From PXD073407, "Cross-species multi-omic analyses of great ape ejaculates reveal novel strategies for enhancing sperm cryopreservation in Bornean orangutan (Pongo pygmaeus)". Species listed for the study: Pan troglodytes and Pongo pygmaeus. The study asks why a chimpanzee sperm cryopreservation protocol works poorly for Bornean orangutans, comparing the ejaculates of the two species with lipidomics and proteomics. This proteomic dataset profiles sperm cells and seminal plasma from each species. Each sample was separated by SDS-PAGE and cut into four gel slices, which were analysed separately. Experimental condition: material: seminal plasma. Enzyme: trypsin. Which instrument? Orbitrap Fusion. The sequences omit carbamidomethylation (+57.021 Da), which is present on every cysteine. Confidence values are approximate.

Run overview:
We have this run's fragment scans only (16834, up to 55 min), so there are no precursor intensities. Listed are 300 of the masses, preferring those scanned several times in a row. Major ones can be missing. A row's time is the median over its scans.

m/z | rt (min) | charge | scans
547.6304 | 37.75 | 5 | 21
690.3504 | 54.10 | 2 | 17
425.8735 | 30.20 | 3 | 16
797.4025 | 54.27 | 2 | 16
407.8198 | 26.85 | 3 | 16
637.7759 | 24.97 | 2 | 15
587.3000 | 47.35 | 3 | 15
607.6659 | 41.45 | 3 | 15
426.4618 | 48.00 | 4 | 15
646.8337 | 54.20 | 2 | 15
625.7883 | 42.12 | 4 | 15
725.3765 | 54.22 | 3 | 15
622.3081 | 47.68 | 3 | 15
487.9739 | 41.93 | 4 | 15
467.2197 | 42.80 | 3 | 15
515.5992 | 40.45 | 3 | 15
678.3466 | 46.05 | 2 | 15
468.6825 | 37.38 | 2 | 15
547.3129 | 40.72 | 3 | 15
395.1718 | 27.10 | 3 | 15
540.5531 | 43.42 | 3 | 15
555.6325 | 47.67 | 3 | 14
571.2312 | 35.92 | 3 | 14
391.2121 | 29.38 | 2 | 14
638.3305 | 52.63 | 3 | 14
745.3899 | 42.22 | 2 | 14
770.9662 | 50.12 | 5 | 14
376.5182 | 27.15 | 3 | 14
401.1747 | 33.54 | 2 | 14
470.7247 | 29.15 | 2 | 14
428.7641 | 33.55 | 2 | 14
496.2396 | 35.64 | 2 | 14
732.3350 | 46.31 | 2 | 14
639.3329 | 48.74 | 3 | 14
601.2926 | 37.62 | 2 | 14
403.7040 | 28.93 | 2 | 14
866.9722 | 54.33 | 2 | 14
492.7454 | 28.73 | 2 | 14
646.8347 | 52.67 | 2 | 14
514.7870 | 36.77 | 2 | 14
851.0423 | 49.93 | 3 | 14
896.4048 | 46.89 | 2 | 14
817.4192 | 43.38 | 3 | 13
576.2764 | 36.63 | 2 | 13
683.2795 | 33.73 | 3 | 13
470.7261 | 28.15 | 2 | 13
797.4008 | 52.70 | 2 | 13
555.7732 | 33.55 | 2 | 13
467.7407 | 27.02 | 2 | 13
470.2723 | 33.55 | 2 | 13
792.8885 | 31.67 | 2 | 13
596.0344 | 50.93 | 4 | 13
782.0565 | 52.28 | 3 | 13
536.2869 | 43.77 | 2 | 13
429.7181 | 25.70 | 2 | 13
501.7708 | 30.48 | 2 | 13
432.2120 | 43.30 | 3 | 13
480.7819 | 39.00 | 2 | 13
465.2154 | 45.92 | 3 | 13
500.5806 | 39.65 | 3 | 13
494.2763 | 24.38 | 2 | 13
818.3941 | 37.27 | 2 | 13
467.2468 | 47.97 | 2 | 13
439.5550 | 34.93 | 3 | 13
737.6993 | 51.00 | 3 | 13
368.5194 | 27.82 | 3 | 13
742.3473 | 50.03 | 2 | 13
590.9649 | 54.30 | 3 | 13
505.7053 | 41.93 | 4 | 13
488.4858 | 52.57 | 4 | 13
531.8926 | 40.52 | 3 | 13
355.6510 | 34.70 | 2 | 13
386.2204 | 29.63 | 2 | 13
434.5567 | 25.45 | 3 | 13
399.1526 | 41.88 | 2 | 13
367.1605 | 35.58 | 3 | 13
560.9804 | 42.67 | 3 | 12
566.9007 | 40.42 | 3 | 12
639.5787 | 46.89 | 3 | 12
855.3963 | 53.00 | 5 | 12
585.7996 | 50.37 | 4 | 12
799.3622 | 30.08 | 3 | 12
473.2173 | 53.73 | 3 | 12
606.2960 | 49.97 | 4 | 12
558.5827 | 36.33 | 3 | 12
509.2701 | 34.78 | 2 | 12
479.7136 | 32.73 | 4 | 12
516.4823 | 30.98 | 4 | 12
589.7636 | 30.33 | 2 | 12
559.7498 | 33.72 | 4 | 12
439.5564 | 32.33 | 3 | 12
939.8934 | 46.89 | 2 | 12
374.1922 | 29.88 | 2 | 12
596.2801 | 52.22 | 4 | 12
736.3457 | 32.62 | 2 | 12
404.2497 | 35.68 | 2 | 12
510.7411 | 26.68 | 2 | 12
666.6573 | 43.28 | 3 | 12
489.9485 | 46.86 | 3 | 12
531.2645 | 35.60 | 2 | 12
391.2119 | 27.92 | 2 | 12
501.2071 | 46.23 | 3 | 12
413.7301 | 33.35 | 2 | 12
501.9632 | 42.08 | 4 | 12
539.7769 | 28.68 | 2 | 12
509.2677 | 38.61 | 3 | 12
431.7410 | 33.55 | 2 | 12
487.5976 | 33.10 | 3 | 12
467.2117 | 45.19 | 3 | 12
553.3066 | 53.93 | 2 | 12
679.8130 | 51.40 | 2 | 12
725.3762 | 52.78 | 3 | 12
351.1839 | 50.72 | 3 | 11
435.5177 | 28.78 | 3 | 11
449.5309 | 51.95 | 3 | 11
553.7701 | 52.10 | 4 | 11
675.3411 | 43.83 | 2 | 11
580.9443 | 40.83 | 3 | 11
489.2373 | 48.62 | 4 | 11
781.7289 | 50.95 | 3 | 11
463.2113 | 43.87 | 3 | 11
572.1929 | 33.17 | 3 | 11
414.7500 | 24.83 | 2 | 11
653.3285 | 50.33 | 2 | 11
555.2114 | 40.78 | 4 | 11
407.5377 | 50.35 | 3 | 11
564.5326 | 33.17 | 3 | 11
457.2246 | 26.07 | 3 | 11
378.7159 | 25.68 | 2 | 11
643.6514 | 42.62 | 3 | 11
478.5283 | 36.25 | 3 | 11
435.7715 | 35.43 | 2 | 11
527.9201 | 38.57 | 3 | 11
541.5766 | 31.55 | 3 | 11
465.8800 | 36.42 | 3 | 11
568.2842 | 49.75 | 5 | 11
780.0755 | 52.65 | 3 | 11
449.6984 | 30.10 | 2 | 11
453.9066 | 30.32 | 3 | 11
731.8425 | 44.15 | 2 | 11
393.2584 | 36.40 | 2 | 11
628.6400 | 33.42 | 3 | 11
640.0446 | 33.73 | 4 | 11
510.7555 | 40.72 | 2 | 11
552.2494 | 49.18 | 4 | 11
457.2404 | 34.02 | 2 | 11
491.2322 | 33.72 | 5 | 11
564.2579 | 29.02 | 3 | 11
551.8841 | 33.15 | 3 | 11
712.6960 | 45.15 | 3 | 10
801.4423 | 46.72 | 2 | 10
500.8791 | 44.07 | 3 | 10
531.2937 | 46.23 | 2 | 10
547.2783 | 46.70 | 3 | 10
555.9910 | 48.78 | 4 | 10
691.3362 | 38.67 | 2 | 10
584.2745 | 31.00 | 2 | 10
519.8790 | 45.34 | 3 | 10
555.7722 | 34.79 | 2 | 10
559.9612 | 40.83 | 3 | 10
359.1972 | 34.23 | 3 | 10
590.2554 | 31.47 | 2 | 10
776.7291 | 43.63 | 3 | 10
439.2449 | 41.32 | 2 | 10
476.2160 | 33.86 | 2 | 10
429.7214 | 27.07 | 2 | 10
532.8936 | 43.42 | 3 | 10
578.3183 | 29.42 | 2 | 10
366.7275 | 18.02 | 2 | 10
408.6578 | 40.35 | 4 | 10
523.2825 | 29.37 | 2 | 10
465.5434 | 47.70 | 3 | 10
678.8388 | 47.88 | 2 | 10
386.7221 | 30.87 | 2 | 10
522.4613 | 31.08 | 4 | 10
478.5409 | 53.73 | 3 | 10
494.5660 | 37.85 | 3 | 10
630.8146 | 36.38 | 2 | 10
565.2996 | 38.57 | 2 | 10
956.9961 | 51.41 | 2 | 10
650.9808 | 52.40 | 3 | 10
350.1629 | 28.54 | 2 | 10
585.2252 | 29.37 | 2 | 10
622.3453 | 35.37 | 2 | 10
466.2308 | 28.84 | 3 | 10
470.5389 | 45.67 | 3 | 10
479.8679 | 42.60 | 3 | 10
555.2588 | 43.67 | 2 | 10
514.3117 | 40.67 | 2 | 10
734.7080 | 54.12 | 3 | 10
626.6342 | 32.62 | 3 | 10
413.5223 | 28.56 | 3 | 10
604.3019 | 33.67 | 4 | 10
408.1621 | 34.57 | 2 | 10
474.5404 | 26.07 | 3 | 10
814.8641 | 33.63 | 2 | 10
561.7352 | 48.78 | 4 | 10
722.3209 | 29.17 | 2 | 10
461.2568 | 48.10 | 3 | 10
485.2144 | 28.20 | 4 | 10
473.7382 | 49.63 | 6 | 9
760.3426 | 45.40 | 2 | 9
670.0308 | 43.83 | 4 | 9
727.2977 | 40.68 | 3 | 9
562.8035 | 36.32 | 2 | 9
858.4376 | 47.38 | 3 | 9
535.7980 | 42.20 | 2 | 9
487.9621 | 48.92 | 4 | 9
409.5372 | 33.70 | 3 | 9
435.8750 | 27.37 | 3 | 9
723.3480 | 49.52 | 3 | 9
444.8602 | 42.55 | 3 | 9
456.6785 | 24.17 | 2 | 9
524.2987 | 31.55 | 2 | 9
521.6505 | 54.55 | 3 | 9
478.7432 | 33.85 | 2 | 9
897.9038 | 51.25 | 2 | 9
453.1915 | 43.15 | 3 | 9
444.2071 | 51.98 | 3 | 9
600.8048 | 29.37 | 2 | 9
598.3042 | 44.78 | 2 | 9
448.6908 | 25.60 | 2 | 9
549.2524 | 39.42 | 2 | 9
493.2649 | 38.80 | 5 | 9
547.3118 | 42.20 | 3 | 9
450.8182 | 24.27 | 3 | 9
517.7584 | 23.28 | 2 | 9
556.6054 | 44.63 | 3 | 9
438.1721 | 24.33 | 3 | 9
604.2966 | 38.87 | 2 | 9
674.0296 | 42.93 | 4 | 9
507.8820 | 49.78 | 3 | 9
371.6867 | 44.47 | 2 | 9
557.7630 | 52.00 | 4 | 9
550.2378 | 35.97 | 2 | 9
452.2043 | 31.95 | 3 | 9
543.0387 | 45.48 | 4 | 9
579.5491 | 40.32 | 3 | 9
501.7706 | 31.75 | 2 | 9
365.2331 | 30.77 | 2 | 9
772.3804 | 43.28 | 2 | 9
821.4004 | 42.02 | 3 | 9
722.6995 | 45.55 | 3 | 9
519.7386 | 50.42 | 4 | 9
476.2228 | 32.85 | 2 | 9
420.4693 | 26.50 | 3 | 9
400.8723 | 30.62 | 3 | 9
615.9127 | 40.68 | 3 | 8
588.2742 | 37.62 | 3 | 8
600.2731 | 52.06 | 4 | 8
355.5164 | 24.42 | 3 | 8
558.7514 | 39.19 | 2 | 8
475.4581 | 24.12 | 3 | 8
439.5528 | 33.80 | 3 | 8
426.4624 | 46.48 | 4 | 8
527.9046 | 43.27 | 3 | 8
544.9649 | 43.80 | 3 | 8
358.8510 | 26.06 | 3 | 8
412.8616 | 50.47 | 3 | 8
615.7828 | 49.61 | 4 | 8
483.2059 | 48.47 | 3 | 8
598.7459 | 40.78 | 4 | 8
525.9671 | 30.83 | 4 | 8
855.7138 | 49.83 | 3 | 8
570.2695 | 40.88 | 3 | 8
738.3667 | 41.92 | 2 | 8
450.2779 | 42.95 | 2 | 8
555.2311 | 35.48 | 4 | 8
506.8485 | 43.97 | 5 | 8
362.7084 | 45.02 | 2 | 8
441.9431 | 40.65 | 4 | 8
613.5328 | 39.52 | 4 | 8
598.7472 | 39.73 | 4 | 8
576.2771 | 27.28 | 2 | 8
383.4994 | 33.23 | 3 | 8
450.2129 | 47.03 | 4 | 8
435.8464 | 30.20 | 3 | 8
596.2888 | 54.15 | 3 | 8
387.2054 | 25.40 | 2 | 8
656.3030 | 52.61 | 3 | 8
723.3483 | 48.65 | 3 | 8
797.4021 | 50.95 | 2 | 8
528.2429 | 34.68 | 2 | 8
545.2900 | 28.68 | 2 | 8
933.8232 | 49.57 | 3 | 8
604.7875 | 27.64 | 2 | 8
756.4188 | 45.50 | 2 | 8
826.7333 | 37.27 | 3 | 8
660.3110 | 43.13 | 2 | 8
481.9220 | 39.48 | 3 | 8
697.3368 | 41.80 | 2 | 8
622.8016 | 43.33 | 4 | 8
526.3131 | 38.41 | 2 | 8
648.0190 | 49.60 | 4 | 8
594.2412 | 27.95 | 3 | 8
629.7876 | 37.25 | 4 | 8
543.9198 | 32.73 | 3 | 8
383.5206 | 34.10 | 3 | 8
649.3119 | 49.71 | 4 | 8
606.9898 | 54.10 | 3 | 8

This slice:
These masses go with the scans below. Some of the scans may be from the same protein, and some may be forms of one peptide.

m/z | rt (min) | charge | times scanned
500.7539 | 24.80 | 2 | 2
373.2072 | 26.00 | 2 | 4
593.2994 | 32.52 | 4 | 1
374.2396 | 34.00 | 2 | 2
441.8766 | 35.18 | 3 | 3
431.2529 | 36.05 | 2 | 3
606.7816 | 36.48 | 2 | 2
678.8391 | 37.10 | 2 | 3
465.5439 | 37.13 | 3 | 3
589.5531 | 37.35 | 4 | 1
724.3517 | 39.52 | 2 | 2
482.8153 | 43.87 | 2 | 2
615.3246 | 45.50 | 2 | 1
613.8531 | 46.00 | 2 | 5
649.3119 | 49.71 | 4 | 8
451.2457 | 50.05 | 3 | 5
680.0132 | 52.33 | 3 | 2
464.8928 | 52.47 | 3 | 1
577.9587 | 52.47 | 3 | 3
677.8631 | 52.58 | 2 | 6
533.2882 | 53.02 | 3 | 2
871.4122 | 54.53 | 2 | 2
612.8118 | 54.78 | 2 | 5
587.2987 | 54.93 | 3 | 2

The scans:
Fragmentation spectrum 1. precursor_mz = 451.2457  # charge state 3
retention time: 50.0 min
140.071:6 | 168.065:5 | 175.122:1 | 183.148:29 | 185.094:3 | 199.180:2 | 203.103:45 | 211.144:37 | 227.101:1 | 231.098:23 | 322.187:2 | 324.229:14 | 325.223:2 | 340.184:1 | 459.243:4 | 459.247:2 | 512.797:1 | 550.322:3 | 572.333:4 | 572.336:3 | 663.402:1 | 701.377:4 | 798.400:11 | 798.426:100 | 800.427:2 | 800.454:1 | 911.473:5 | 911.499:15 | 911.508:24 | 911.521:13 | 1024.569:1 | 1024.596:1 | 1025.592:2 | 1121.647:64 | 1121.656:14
Best match: TEPILPEIHFR
Match confidence: 0.99
Source protein: ADAM metallopeptidase domain 7 (ADAM7, A0A2I3TRM0)
Explained peaks: {"175.12": "y1", "183.15": "int PI-CO", "203.10": "a2", "211.14": "int PI", "227.10": "int EP", "231.10": "b2", "322.19": "y2", "324.23": "int PIL", "459.25": "y3", "512.80": "y8 2+", "550.32": "int PILPE", "572.33": "y4", "701.38": "y5", "798.43": "y6", "911.51": "y7", "1024.60": "y8", "1121.65": "y9"}

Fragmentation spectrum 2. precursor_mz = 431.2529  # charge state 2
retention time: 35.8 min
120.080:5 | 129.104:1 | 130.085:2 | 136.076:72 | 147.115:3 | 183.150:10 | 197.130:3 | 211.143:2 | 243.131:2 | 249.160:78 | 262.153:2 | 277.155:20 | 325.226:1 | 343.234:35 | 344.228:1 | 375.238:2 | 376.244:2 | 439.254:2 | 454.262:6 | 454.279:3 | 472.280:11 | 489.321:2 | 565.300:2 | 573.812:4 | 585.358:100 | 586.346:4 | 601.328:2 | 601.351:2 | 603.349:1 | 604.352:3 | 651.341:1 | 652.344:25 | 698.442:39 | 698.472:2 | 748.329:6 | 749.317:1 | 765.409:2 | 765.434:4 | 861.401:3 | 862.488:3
Best match: YLIEPVK
Match confidence: 0.99
Source protein: ADAM metallopeptidase domain 7 (ADAM7, A0A2I3TRM0)
Explained peaks: {"130.09": "y1-NH3", "136.08": "immonium Y", "147.12": "y1", "197.13": "int PV", "249.16": "a2", "277.16": "b2", "325.23": "y3-H2O", "343.23": "y3", "439.25": "int IEPV", "454.26": "y4-H2O", "472.28": "y4", "585.36": "y5", "698.44": "y6"}

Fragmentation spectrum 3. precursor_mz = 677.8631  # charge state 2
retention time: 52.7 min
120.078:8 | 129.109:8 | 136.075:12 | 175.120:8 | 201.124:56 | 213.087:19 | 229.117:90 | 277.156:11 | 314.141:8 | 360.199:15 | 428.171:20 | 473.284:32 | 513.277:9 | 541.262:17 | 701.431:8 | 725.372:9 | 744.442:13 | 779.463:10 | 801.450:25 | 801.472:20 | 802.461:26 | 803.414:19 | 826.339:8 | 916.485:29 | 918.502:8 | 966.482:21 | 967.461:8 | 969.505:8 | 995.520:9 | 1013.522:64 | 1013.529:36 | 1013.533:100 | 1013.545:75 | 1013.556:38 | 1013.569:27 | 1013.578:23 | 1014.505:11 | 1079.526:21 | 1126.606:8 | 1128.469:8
Best match: DLLPDTNIIANR
Match confidence: 0.99
Source protein: ADAM metallopeptidase domain 7 (ADAM7, A0A2I3TRM0)
Explained peaks: {"175.12": "y1", "201.12": "a2", "229.12": "b2", "360.20": "y3", "473.28": "y4", "541.26": "int PDTNI", "801.45": "y7", "916.49": "y8", "995.52": "y9-H2O", "1013.53": "y9", "1126.61": "y10"}

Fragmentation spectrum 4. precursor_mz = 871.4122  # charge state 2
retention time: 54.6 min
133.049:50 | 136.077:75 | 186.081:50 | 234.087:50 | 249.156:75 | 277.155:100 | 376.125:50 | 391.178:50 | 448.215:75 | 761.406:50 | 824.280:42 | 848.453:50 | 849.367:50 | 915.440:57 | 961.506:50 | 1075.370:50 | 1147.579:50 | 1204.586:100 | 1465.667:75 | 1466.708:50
Best match: IYCTGGELSSLLGEDK
Match confidence: 0.90
Source protein: ADAM metallopeptidase domain 7 (ADAM7, A0A2I3TRM0)
Explained peaks: {"136.08": "immonium Y", "249.16": "a2", "277.16": "b2", "376.13": "int CTGG", "391.18": "y3", "761.41": "y7", "961.51": "y9", "1147.58": "y11", "1204.59": "y12", "1465.67": "y14"}

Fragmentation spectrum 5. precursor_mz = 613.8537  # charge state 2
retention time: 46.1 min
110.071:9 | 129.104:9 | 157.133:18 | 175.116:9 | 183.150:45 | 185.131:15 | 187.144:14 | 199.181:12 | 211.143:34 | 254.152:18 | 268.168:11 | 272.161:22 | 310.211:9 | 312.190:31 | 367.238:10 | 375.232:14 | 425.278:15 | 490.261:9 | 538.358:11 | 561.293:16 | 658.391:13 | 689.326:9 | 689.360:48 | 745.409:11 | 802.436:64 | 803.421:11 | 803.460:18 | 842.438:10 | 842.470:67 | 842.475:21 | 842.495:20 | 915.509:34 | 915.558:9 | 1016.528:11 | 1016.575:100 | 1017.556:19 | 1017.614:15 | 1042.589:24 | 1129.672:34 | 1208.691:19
Best match: PLTLLQADTVR
Match confidence: 0.99
Source protein: Sulfhydryl oxidase (QSOX1, H2Q0P8)
Explained peaks: {"175.12": "y1", "183.15": "a2", "211.14": "b2", "312.19": "b3", "375.23": "y3", "425.28": "b4", "490.26": "y4", "538.36": "b5", "561.29": "y5", "689.36": "y6", "802.44": "y7", "915.51": "y8", "1016.58": "y9", "1129.67": "y10"}

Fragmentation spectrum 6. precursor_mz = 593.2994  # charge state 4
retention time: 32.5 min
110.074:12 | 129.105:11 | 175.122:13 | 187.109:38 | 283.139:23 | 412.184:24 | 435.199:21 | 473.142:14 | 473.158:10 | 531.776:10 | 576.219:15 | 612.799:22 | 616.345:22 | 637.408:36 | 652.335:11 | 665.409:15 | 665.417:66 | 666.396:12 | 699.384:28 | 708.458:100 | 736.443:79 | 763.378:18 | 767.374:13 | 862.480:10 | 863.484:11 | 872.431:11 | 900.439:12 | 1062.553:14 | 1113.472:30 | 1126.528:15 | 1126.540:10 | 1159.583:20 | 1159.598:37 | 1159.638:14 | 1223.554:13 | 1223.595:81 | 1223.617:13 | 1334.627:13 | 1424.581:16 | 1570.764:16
Best match: LRPGLGAAPGQEPPEHM(+15.99)AELQR
Match confidence: 0.90
Source protein: Sulfhydryl oxidase (QSOX1, H2Q0P8)
Explained peaks: {"110.07": "immonium H", "175.12": "y1", "283.14": "int PGQ", "412.18": "int PGQE", "616.35": "y5", "665.41": "b7", "699.38": "y6-CH4SO", "708.46": "a8", "736.44": "b8", "763.38": "y6", "900.44": "y7", "1126.53": "y9", "1159.58": "y10-CH4SO", "1223.60": "y10", "1334.63": "y11-H2O", "1570.76": "y14-CH4SO"}

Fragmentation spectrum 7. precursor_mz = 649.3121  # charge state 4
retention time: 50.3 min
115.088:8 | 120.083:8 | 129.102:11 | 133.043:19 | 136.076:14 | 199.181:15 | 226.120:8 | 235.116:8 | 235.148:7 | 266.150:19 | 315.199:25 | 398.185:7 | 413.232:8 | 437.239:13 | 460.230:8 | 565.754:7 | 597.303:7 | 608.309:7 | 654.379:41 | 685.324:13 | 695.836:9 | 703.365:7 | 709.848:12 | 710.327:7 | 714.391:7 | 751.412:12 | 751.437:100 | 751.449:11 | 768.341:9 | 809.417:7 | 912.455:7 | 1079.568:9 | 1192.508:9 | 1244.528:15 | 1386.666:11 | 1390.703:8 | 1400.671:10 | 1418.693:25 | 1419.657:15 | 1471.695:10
Best match: LIDALESHHDTWPPACPPLEPAK
Match confidence: 0.90
Source protein: Sulfhydryl oxidase (QSOX1, H2Q0P8)
Explained peaks: {"129.10": "y1-H2O", "133.04": "immonium C(cam)", "199.18": "a2", "266.15": "int PPA", "315.20": "y3", "413.23": "b4", "437.24": "int PPLE", "654.38": "y6", "709.85": "b12 2+", "751.44": "y7", "1079.57": "y10", "1400.67": "b12-H2O", "1418.69": "b12"}

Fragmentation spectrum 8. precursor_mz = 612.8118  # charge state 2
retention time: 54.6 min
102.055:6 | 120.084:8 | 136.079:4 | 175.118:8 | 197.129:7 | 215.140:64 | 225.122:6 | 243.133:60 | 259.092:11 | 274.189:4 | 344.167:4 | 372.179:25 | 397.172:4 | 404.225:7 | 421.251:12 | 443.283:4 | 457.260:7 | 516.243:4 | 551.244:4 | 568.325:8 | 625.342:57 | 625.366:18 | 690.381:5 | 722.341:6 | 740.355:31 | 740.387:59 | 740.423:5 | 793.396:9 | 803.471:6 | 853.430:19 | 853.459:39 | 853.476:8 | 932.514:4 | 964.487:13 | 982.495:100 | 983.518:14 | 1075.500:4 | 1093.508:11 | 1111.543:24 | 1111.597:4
Best match: LEEIDGFFVR
Match confidence: 0.99
Source protein: Sulfhydryl oxidase (QSOX1, H2Q0P8)
Explained peaks: {"102.06": "immonium E", "120.08": "immonium F", "175.12": "y1", "215.14": "a2", "225.12": "b2-H2O", "243.13": "b2", "259.09": "int EE", "274.19": "y2", "372.18": "b3", "404.23": "y3-NH3", "421.25": "y3", "568.33": "y4", "625.34": "y5", "740.39": "y6", "853.46": "y7", "964.49": "y8-H2O", "982.50": "y8", "1111.54": "y9"}

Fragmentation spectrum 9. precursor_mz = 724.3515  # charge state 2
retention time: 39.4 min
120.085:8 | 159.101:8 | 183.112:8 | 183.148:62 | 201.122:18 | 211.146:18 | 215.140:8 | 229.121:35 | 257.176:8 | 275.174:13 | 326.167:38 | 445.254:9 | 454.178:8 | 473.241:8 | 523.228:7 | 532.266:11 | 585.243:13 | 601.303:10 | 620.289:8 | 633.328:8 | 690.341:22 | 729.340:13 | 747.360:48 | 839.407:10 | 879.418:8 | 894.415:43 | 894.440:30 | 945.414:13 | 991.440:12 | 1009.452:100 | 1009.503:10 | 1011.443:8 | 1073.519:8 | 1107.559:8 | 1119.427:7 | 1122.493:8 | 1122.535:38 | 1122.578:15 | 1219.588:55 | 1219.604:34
Best match: VEPLDFGGTQEQK
Match confidence: 0.99
Source protein: Beta-hexosaminidase (HEXB, A0A2I3TDT0)
Explained peaks: {"201.12": "a2", "229.12": "b2", "275.17": "y2", "326.17": "b3", "473.24": "int PLDF", "532.27": "y4", "601.30": "y11-H2O 2+", "633.33": "y5", "690.34": "y6", "729.34": "y7-H2O", "747.36": "y7", "894.44": "y8", "991.44": "y9-H2O", "1009.45": "y9", "1122.54": "y10", "1219.59": "y11"}

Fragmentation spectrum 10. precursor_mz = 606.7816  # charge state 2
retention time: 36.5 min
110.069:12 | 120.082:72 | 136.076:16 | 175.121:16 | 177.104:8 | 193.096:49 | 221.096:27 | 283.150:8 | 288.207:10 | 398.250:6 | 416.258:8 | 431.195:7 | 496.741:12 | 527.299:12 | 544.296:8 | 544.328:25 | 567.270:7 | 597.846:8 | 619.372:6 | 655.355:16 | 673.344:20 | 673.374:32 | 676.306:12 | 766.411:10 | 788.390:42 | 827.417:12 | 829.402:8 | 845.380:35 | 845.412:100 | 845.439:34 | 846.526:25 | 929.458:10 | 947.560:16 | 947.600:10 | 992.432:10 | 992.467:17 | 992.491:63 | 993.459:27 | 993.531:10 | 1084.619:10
Best match: GYFGDEQQIR
Match confidence: 0.99
Source protein: ADAM metallopeptidase domain 7 (ADAM7, A0A2I3TRM0)
Explained peaks: {"120.08": "immonium F", "136.08": "immonium Y", "175.12": "y1", "193.10": "a2", "221.10": "b2", "288.21": "y2", "416.26": "y3", "496.74": "y8 2+", "527.30": "y4-NH3", "544.33": "y4", "655.36": "y5-H2O", "673.37": "y5", "788.39": "y6", "827.42": "y7-H2O", "845.41": "y7", "992.49": "y8"}

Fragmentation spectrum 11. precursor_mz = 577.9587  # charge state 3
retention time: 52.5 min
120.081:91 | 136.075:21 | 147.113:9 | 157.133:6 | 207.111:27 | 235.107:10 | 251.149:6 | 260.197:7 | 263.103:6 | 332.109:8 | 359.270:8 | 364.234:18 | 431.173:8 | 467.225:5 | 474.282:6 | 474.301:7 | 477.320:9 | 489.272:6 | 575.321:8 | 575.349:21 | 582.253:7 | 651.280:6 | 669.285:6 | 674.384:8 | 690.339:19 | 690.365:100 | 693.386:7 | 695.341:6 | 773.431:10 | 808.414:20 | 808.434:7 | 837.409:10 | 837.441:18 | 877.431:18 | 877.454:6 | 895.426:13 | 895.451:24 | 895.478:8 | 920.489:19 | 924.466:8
Best match: no peptide assigned

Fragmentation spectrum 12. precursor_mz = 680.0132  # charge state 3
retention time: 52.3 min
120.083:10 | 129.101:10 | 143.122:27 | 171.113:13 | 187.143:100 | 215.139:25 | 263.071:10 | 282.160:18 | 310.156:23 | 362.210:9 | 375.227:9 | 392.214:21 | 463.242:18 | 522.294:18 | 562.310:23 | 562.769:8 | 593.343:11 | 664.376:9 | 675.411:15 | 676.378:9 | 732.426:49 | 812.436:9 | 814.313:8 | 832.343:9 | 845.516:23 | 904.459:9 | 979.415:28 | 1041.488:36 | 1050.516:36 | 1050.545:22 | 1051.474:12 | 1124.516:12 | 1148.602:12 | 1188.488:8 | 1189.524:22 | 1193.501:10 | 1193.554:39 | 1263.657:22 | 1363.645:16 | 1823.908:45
Best match: TIFLYHDSTDIGLVASGTK
Match confidence: 0.99
Source protein: ADAM metallopeptidase domain 7 (ADAM7, A0A2I3TRM0)
Explained peaks: {"120.08": "immonium F", "129.10": "y1-H2O", "171.11": "int IG", "187.14": "a2", "215.14": "b2", "362.21": "b3", "392.21": "y4", "463.24": "y5", "522.29": "y11-H2O 2+", "562.31": "y6", "675.41": "y7", "732.43": "y8", "845.52": "y9", "1148.60": "y12", "1193.55": "b10", "1263.66": "y13", "1363.65": "b12", "1823.91": "y17"}

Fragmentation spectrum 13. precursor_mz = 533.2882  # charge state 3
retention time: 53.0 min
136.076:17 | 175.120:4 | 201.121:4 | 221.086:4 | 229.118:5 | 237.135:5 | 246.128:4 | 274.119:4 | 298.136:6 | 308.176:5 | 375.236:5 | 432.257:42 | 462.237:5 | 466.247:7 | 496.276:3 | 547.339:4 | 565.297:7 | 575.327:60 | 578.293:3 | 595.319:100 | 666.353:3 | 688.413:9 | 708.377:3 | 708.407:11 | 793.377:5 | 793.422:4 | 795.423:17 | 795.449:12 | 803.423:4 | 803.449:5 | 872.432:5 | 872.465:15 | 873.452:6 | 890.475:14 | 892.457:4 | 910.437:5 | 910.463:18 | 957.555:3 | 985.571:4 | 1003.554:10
Best match: VHAPGLLDSLYGTVR
Match confidence: 0.99
Source protein: PROM2 isoform 1 (PROM2, A0A6D2WRR6)
Explained peaks: {"136.08": "immonium Y", "175.12": "y1", "201.12": "int SL", "229.12": "int LD", "237.14": "b2", "308.18": "b3", "375.24": "y3", "432.26": "y4", "462.24": "b5", "496.28": "int PGLLD", "547.34": "a6", "575.33": "b6", "578.29": "y5-NH3", "595.32": "y5", "688.41": "b7", "708.41": "y6", "795.42": "y7", "803.45": "b8", "872.47": "b9-H2O", "890.48": "b9", "892.46": "y8-H2O", "910.46": "y8", "1003.55": "b10"}

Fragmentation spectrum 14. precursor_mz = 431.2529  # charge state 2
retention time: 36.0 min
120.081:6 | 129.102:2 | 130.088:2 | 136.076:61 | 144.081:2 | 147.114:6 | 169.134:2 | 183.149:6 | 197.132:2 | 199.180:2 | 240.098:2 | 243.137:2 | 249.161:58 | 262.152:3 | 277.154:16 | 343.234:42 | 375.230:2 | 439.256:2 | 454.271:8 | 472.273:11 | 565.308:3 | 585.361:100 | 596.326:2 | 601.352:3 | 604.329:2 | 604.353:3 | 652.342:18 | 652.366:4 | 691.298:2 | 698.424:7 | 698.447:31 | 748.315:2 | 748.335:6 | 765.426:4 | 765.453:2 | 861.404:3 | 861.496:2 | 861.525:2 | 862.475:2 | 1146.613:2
The same precursor as scan 2 and at about the same time. Recurring here: that scan's b2, y1, y3, y4, y5 and y6.
Best match: YLIEPVK
Match confidence: 0.99
Source protein: ADAM metallopeptidase domain 7 (ADAM7, A0A2I3TRM0)
Explained peaks: {"129.10": "y1-H2O", "130.09": "y1-NH3", "136.08": "immonium Y", "147.11": "y1", "249.16": "a2", "277.15": "b2", "343.23": "y3", "439.26": "int IEPV", "454.27": "y4-H2O", "472.27": "y4", "585.36": "y5", "698.45": "y6"}

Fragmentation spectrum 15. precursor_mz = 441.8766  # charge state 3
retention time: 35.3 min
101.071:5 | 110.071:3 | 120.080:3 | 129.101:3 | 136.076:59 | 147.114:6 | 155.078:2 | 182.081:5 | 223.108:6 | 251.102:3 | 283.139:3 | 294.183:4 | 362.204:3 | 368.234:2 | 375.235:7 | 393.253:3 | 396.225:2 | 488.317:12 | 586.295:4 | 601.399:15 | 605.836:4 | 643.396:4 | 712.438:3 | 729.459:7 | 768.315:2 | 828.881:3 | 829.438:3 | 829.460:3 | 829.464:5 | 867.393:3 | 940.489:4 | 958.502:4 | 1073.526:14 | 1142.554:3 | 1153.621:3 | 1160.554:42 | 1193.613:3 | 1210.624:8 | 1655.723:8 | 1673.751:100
Best match: YSDEGEHLVFK
Match confidence: 0.99
Source protein: ADAM metallopeptidase domain 7 (ADAM7, A0A2I3TRM0)
Explained peaks: {"110.07": "immonium H", "120.08": "immonium F", "136.08": "immonium Y", "147.11": "y1", "223.11": "a2", "251.10": "b2", "294.18": "y2", "393.25": "y3", "643.40": "y5", "829.46": "y7", "940.49": "y8-H2O", "958.50": "y8", "1073.53": "y9", "1142.55": "y10-H2O", "1160.55": "y10"}

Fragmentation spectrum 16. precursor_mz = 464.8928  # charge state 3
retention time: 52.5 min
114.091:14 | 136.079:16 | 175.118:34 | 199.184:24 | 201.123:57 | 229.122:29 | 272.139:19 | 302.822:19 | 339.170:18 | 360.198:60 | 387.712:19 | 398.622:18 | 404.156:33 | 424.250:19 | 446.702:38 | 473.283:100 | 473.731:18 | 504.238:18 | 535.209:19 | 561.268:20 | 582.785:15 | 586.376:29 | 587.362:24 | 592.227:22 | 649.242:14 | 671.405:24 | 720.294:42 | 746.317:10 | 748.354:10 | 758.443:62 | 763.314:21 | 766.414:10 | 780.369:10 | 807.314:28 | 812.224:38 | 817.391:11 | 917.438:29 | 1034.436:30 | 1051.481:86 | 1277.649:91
Against scan 3, this peptide measures about 37.94 Da heavier. Recurring here: that scan's y1, y3 and y4. Moved by the same mass: that scan's y9 to 1051.48.
Best match: DLLPDTNIIANR with a calcium ion in place of two protons (+37.947 Da); the site is not settled
Match confidence: 0.90
Source protein: ADAM metallopeptidase domain 7 (ADAM7, A0A2I3TRM0)
Explained peaks: {"175.12": "y1", "201.12": "a2", "360.20": "y3", "473.28": "y4", "582.79": "y10 2+", "592.23": "b5", "807.31": "b7", "1051.48": "y9", "1277.65": "y11"}

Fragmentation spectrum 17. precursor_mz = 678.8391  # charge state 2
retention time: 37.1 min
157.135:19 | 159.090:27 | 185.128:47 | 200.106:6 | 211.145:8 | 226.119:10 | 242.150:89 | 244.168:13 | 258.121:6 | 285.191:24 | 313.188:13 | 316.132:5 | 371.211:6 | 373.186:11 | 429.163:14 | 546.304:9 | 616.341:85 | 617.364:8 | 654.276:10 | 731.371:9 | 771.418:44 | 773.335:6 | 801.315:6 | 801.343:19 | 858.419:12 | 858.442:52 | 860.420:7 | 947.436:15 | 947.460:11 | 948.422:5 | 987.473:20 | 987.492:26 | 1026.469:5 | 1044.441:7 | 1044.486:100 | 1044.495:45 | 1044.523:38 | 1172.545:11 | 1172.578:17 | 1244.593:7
Best match: LAGAPSEDPQFPK
Match confidence: 0.99
Source protein: Sulfhydryl oxidase (QSOX1, H2Q0P8)
Explained peaks: {"157.14": "a2", "185.13": "b2", "226.12": "int PQ", "242.15": "b3", "244.17": "y2", "285.19": "a4", "313.19": "b4", "373.19": "int PQF", "429.16": "int PSED", "616.34": "y5", "654.28": "int PSEDPQ", "731.37": "y6", "860.42": "y7", "947.44": "y8", "1044.50": "y9", "1172.55": "y11"}

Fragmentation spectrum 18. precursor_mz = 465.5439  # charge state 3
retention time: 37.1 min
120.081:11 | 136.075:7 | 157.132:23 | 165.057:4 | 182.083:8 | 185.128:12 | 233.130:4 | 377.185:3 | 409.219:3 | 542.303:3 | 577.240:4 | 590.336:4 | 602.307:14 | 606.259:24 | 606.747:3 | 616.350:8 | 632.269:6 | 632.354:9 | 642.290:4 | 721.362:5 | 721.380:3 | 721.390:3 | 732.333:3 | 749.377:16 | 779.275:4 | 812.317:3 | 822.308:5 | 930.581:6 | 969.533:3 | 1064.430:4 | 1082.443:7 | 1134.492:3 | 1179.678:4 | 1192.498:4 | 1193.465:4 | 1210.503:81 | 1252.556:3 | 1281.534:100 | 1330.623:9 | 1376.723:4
Best match: no peptide assigned

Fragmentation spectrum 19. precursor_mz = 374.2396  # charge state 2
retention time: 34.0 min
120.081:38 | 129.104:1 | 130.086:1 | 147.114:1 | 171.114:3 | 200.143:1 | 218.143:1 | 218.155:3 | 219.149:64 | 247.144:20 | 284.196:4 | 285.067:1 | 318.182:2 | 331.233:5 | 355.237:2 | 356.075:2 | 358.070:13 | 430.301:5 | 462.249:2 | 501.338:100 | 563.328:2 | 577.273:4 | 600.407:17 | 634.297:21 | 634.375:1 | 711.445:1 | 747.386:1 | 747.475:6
Best match: FVAVLAK
Match confidence: 0.99
Source protein: Sulfhydryl oxidase (QSOX1, H2Q0P8)
Explained peaks: {"120.08": "immonium F", "130.09": "y1-NH3", "147.11": "y1", "171.11": "int VA", "219.15": "a2", "247.14": "b2", "284.20": "int AVL", "318.18": "b3", "331.23": "y3", "430.30": "y4", "501.34": "y5", "600.41": "y6", "747.48": "precursor"}

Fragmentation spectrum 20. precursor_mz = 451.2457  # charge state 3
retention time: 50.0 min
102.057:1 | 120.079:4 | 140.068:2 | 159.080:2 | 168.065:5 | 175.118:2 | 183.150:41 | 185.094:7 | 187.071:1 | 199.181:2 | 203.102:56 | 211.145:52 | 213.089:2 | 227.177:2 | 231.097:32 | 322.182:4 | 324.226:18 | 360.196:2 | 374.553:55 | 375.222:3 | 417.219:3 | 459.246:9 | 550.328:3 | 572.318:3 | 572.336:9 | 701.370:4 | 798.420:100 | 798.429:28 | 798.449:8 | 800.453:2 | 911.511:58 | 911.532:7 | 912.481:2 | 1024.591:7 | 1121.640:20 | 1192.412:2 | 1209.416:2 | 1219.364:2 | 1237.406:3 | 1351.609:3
The same precursor as scan 1 and at about the same time. Shared peaks include that scan's y2, y3, y4, y5, y6, y7, y8 and y9.
Best match: TEPILPEIHFR
Match confidence: 0.99
Source protein: ADAM metallopeptidase domain 7 (ADAM7, A0A2I3TRM0)
Explained peaks: {"120.08": "immonium F", "175.12": "y1", "183.15": "int PI-CO", "199.18": "int IL-CO", "203.10": "a2", "211.15": "int PI", "213.09": "b2-H2O", "227.18": "int IL", "231.10": "b2", "322.18": "y2", "324.23": "int PIL", "374.55": "y9 3+", "459.25": "y3", "572.34": "y4", "701.37": "y5", "798.43": "y6", "911.51": "y7", "1024.59": "y8", "1121.64": "y9"}

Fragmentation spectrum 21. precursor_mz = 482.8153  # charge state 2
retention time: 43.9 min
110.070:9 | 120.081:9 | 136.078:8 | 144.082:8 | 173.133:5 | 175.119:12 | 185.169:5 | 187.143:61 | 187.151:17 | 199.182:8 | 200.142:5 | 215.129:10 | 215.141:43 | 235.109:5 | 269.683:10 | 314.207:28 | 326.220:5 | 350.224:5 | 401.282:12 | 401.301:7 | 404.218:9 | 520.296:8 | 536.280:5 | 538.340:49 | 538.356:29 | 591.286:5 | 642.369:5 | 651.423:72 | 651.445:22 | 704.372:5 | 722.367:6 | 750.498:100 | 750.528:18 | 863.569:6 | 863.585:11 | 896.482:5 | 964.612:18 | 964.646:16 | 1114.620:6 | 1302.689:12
Best match: TLVLHLLR
Match confidence: 0.99
Source protein: ADAM metallopeptidase domain 7 (ADAM7, A0A2I3TRM0)
Explained peaks: {"110.07": "immonium H", "175.12": "y1", "187.14": "a2", "215.14": "b2", "314.21": "b3", "326.22": "y5 2+", "401.28": "y3", "538.34": "y4", "651.42": "y5", "750.50": "y6", "863.59": "y7"}

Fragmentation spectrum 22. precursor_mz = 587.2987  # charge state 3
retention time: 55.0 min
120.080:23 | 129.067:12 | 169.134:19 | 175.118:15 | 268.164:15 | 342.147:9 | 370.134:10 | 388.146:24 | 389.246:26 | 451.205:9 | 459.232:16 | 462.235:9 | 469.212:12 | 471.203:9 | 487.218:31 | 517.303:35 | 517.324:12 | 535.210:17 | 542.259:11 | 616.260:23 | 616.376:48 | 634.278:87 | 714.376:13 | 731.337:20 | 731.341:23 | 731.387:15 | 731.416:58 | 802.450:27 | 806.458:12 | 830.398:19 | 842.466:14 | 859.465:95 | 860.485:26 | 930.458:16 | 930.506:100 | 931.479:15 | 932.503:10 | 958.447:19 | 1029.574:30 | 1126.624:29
Best match: N(+0.98)GSGAVFPVAGADVQTLR
Match confidence: 0.95
Source protein: Sulfhydryl oxidase (QSOX1, H2Q0P8)
Explained peaks: {"120.08": "immonium F", "129.07": "int GA", "175.12": "y1", "268.16": "int PVA", "370.13": "b5-H2O", "388.15": "b5", "389.25": "y3", "469.21": "b6-H2O", "487.22": "b6", "517.30": "y4", "616.38": "y5", "634.28": "b7", "714.38": "y6-NH3", "731.34": "b8", "731.42": "y6", "802.45": "y7", "830.40": "b9", "859.47": "y8", "930.51": "y9", "958.45": "b11", "1029.57": "y10", "1126.62": "y11"}

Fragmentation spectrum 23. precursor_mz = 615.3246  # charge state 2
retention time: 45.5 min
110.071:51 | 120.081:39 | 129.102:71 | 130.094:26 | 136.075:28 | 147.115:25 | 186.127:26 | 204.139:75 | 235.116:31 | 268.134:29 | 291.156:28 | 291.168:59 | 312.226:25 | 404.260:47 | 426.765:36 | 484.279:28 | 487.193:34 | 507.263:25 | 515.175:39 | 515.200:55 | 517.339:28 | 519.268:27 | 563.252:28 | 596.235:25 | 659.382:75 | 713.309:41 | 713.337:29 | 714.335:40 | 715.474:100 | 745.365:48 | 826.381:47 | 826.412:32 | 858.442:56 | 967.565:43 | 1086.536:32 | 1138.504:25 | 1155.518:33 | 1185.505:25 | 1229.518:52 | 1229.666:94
Best match: DFDHVVLLSGK
Match confidence: 0.99
Source protein: ADAM metallopeptidase domain 7 (ADAM7, A0A2I3TRM0)
Explained peaks: {"110.07": "immonium H", "120.08": "immonium F", "129.10": "y1-H2O", "147.12": "y1", "186.13": "y2-H2O", "204.14": "y2", "291.17": "y3", "404.26": "y4", "426.77": "y8 2+", "484.28": "y9 2+", "515.20": "b4", "517.34": "y5", "713.34": "b6", "715.47": "y7", "826.41": "b7", "967.57": "y9", "1229.67": "precursor"}

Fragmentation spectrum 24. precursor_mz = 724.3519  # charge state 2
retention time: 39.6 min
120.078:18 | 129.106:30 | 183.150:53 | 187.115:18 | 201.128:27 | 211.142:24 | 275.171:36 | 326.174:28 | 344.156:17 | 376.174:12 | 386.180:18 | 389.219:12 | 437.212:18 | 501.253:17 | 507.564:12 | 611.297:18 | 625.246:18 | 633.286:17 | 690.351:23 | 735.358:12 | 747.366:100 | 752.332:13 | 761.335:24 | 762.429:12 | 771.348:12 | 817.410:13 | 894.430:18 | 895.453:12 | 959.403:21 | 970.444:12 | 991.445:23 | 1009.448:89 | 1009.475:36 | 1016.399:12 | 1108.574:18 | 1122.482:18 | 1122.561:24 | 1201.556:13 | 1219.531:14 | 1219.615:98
The same precursor as scan 9 and at about the same time. The peaks in common include that scan's b3, y2, y6, y7, y8, y9 and y11.
Best match: VEPLDFGGTQEQK
Match confidence: 0.99
Source protein: Beta-hexosaminidase (HEXB, A0A2I3TDT0)
Explained peaks: {"201.13": "a2", "275.17": "y2", "326.17": "b3", "344.16": "int GGTQ", "690.35": "y6", "747.37": "y7", "894.43": "y8", "991.45": "y9-H2O", "1009.45": "y9", "1122.56": "y10", "1219.62": "y11"}

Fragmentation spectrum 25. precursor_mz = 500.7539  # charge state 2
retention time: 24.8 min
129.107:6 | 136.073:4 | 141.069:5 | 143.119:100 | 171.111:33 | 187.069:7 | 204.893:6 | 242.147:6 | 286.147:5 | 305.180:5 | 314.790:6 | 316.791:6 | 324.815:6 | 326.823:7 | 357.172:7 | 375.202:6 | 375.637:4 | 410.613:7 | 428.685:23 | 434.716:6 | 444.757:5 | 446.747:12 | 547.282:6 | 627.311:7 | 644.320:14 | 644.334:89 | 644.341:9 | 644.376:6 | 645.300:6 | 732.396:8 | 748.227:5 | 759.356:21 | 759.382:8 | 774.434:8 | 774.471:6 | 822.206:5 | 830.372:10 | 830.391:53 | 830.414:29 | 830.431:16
Best match: GIADPNQSAK
Match confidence: 0.99
Source protein: ADAM metallopeptidase domain 7 (ADAM7, A0A2I3TRM0)
Explained peaks: {"143.12": "a2", "171.11": "b2", "187.07": "int AD", "242.15": "b3", "305.18": "y3", "357.17": "b4", "547.28": "y5", "627.31": "y6-NH3", "644.33": "y6", "759.36": "y7", "830.39": "y8"}

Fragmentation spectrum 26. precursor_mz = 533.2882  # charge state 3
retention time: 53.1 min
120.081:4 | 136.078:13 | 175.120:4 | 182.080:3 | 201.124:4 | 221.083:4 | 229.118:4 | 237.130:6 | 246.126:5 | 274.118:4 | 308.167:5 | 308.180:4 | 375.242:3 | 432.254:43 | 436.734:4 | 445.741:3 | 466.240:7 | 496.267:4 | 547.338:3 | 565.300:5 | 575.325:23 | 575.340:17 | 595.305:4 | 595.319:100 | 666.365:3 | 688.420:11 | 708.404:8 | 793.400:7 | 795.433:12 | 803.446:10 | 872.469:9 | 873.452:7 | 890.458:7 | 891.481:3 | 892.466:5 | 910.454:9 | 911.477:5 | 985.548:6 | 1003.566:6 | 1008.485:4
The same precursor as scan 13 and at about the same time. Shared peaks include scan 13's b10, y1, y3, y4, y5, y6, y7 and y8.
Best match: VHAPGLLDSLYGTVR
Match confidence: 0.99
Source protein: PROM2 isoform 1 (PROM2, A0A6D2WRR6)
Explained peaks: {"136.08": "immonium Y", "175.12": "y1", "201.12": "int SL", "229.12": "int LD", "237.13": "b2", "308.17": "b3", "375.24": "y3", "432.25": "y4", "436.73": "b9-H2O 2+", "445.74": "b9 2+", "547.34": "a6", "575.33": "b6", "595.32": "y5", "688.42": "b7", "708.40": "y6", "795.43": "y7", "803.45": "b8", "872.47": "b9-H2O", "890.46": "b9", "892.47": "y8-H2O", "910.45": "y8", "985.55": "b10-H2O", "1003.57": "b10"}

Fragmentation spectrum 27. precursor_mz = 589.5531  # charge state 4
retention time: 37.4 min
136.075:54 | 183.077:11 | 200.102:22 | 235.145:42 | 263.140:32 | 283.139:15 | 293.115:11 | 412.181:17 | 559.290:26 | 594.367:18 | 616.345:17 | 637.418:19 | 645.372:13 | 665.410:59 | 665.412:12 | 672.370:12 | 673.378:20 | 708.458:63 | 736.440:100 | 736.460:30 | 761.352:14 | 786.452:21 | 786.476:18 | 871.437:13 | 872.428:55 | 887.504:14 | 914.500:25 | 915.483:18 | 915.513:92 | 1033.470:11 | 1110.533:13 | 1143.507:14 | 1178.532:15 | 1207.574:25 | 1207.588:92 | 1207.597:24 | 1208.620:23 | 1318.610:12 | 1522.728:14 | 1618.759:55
Best match: LRPGLGAAPGQEPPEHMAELQR with an M+1 precursor
Match confidence: 0.90
Source protein: Sulfhydryl oxidase (QSOX1, H2Q0P8)
Explained peaks: {"200.10": "int GAA", "283.14": "int PGQ", "412.18": "int PGQE", "594.37": "b6", "616.35": "y5", "665.41": "b7", "736.44": "b8", "761.35": "y13 2+", "1110.53": "y9", "1207.59": "y10", "1318.61": "y11-H2O", "1618.76": "y14"}

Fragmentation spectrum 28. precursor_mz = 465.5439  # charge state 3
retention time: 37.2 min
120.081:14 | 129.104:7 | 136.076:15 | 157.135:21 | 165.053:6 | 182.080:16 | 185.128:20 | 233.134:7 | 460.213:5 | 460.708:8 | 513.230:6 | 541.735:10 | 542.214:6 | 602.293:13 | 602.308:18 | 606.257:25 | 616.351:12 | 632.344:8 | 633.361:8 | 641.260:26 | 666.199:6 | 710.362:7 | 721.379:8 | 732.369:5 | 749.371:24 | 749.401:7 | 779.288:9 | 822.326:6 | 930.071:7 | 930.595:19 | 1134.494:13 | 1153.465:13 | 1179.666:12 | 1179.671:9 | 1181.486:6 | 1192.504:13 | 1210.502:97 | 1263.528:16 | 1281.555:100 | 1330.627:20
Best match: unassigned

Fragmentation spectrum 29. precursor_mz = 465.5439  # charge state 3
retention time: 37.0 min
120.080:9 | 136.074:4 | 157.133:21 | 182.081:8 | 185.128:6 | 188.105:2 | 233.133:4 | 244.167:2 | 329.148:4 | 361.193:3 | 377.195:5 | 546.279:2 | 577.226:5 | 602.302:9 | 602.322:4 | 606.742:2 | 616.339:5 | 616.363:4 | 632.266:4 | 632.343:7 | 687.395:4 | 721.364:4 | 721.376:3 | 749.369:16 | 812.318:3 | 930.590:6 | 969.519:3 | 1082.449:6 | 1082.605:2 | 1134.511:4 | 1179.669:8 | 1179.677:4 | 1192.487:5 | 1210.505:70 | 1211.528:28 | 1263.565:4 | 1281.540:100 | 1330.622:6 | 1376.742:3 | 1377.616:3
Best match: unknown

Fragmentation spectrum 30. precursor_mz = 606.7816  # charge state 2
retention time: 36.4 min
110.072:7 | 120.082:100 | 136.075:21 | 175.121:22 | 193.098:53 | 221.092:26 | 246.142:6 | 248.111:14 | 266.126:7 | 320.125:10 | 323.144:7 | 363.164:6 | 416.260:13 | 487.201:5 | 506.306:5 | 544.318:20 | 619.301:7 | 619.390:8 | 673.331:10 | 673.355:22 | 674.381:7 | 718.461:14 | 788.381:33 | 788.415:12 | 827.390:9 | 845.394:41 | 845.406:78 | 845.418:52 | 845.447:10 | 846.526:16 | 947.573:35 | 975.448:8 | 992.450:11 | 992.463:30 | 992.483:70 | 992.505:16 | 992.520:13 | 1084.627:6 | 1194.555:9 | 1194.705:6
Same precursor as scan 10 and at about the same time. Shared peaks include that scan's b2, y1, y3, y4, y6, y7 and y8.
Best match: GYFGDEQQIR
Match confidence: 0.99
Source protein: ADAM metallopeptidase domain 7 (ADAM7, A0A2I3TRM0)
Explained peaks: {"120.08": "immonium F", "136.08": "immonium Y", "175.12": "y1", "193.10": "a2", "221.09": "b2", "320.13": "int FGD", "416.26": "y3", "544.32": "y4", "673.36": "y5", "788.38": "y6", "827.39": "y7-H2O", "845.41": "y7", "975.45": "y8-NH3", "992.48": "y8"}

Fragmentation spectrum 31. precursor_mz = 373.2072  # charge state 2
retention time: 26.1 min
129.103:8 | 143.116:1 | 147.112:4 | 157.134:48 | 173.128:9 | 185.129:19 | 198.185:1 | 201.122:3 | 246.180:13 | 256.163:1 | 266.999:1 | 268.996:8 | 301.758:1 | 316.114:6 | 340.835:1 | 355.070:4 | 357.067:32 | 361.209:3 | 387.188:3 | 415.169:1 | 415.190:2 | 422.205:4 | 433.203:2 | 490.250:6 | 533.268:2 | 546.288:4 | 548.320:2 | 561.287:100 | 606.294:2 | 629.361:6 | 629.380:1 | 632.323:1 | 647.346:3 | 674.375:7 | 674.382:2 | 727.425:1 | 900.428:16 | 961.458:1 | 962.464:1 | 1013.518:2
Best match: ALAEDVK
Match confidence: 0.99
Source protein: Sulfhydryl oxidase (QSOX1, H2Q0P8)
Explained peaks: {"129.10": "y1-H2O", "147.11": "y1", "157.13": "a2", "185.13": "b2", "246.18": "y2", "256.16": "b3", "316.11": "int AED", "361.21": "y3", "490.25": "y4", "561.29": "y5", "674.38": "y6"}

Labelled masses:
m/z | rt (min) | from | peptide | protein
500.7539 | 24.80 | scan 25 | GIADPNQSAK | ADAM7
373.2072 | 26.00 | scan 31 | ALAEDVK | QSOX1
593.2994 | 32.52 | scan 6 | LRPGLGAAPGQEPPEHM(+15.99)AELQR | QSOX1
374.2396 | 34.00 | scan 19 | FVAVLAK | QSOX1
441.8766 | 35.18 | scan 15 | YSDEGEHLVFK | ADAM7
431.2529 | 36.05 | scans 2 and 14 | YLIEPVK | ADAM7
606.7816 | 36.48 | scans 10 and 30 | GYFGDEQQIR | ADAM7
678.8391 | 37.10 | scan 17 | LAGAPSEDPQFPK | QSOX1
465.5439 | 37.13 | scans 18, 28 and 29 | unlabelled | -
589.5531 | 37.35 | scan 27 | LRPGLGAAPGQEPPEHMAELQR with an M+1 precursor | QSOX1
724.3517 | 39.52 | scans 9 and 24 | VEPLDFGGTQEQK | HEXB
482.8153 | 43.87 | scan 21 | TLVLHLLR | ADAM7
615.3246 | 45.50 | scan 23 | DFDHVVLLSGK | ADAM7
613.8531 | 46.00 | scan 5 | PLTLLQADTVR | QSOX1
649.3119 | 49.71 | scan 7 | LIDALESHHDTWPPACPPLEPAK | QSOX1
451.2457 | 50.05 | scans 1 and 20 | TEPILPEIHFR | ADAM7
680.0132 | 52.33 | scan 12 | TIFLYHDSTDIGLVASGTK | ADAM7
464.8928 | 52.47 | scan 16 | DLLPDTNIIANR + a calcium ion in place of two protons (+37.947 Da) (site open) | ADAM7
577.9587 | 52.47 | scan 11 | unlabelled | -
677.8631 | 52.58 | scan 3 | DLLPDTNIIANR | ADAM7
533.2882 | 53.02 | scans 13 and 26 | VHAPGLLDSLYGTVR | PROM2
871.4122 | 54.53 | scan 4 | IYCTGGELSSLLGEDK | ADAM7
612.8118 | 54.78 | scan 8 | LEEIDGFFVR | QSOX1
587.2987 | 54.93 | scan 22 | N(+0.98)GSGAVFPVAGADVQTLR | QSOX1

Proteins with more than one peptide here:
- Scans 1, 2, 3, 4, 10, 12, 14, 15, 16, 20, 21, 23, 25 and 30: 10 peptides of ADAM metallopeptidase domain 7 (ADAM7, A0A2I3TRM0). These scans cover residues 69-76, 140-157, 284-294, 321-332, 559-574, 591-609, 715-735 and 767-776 of its 777 residues.
- Scans 5, 6, 7, 8, 17, 19, 22, 27 and 31: 8 peptides of Sulfhydryl oxidase (QSOX1, H2Q0P8). These scans cover residues 42-52, 83-89, 131-148, 151-183, 334-340, 489-501 and 610-631 of its 748 residues.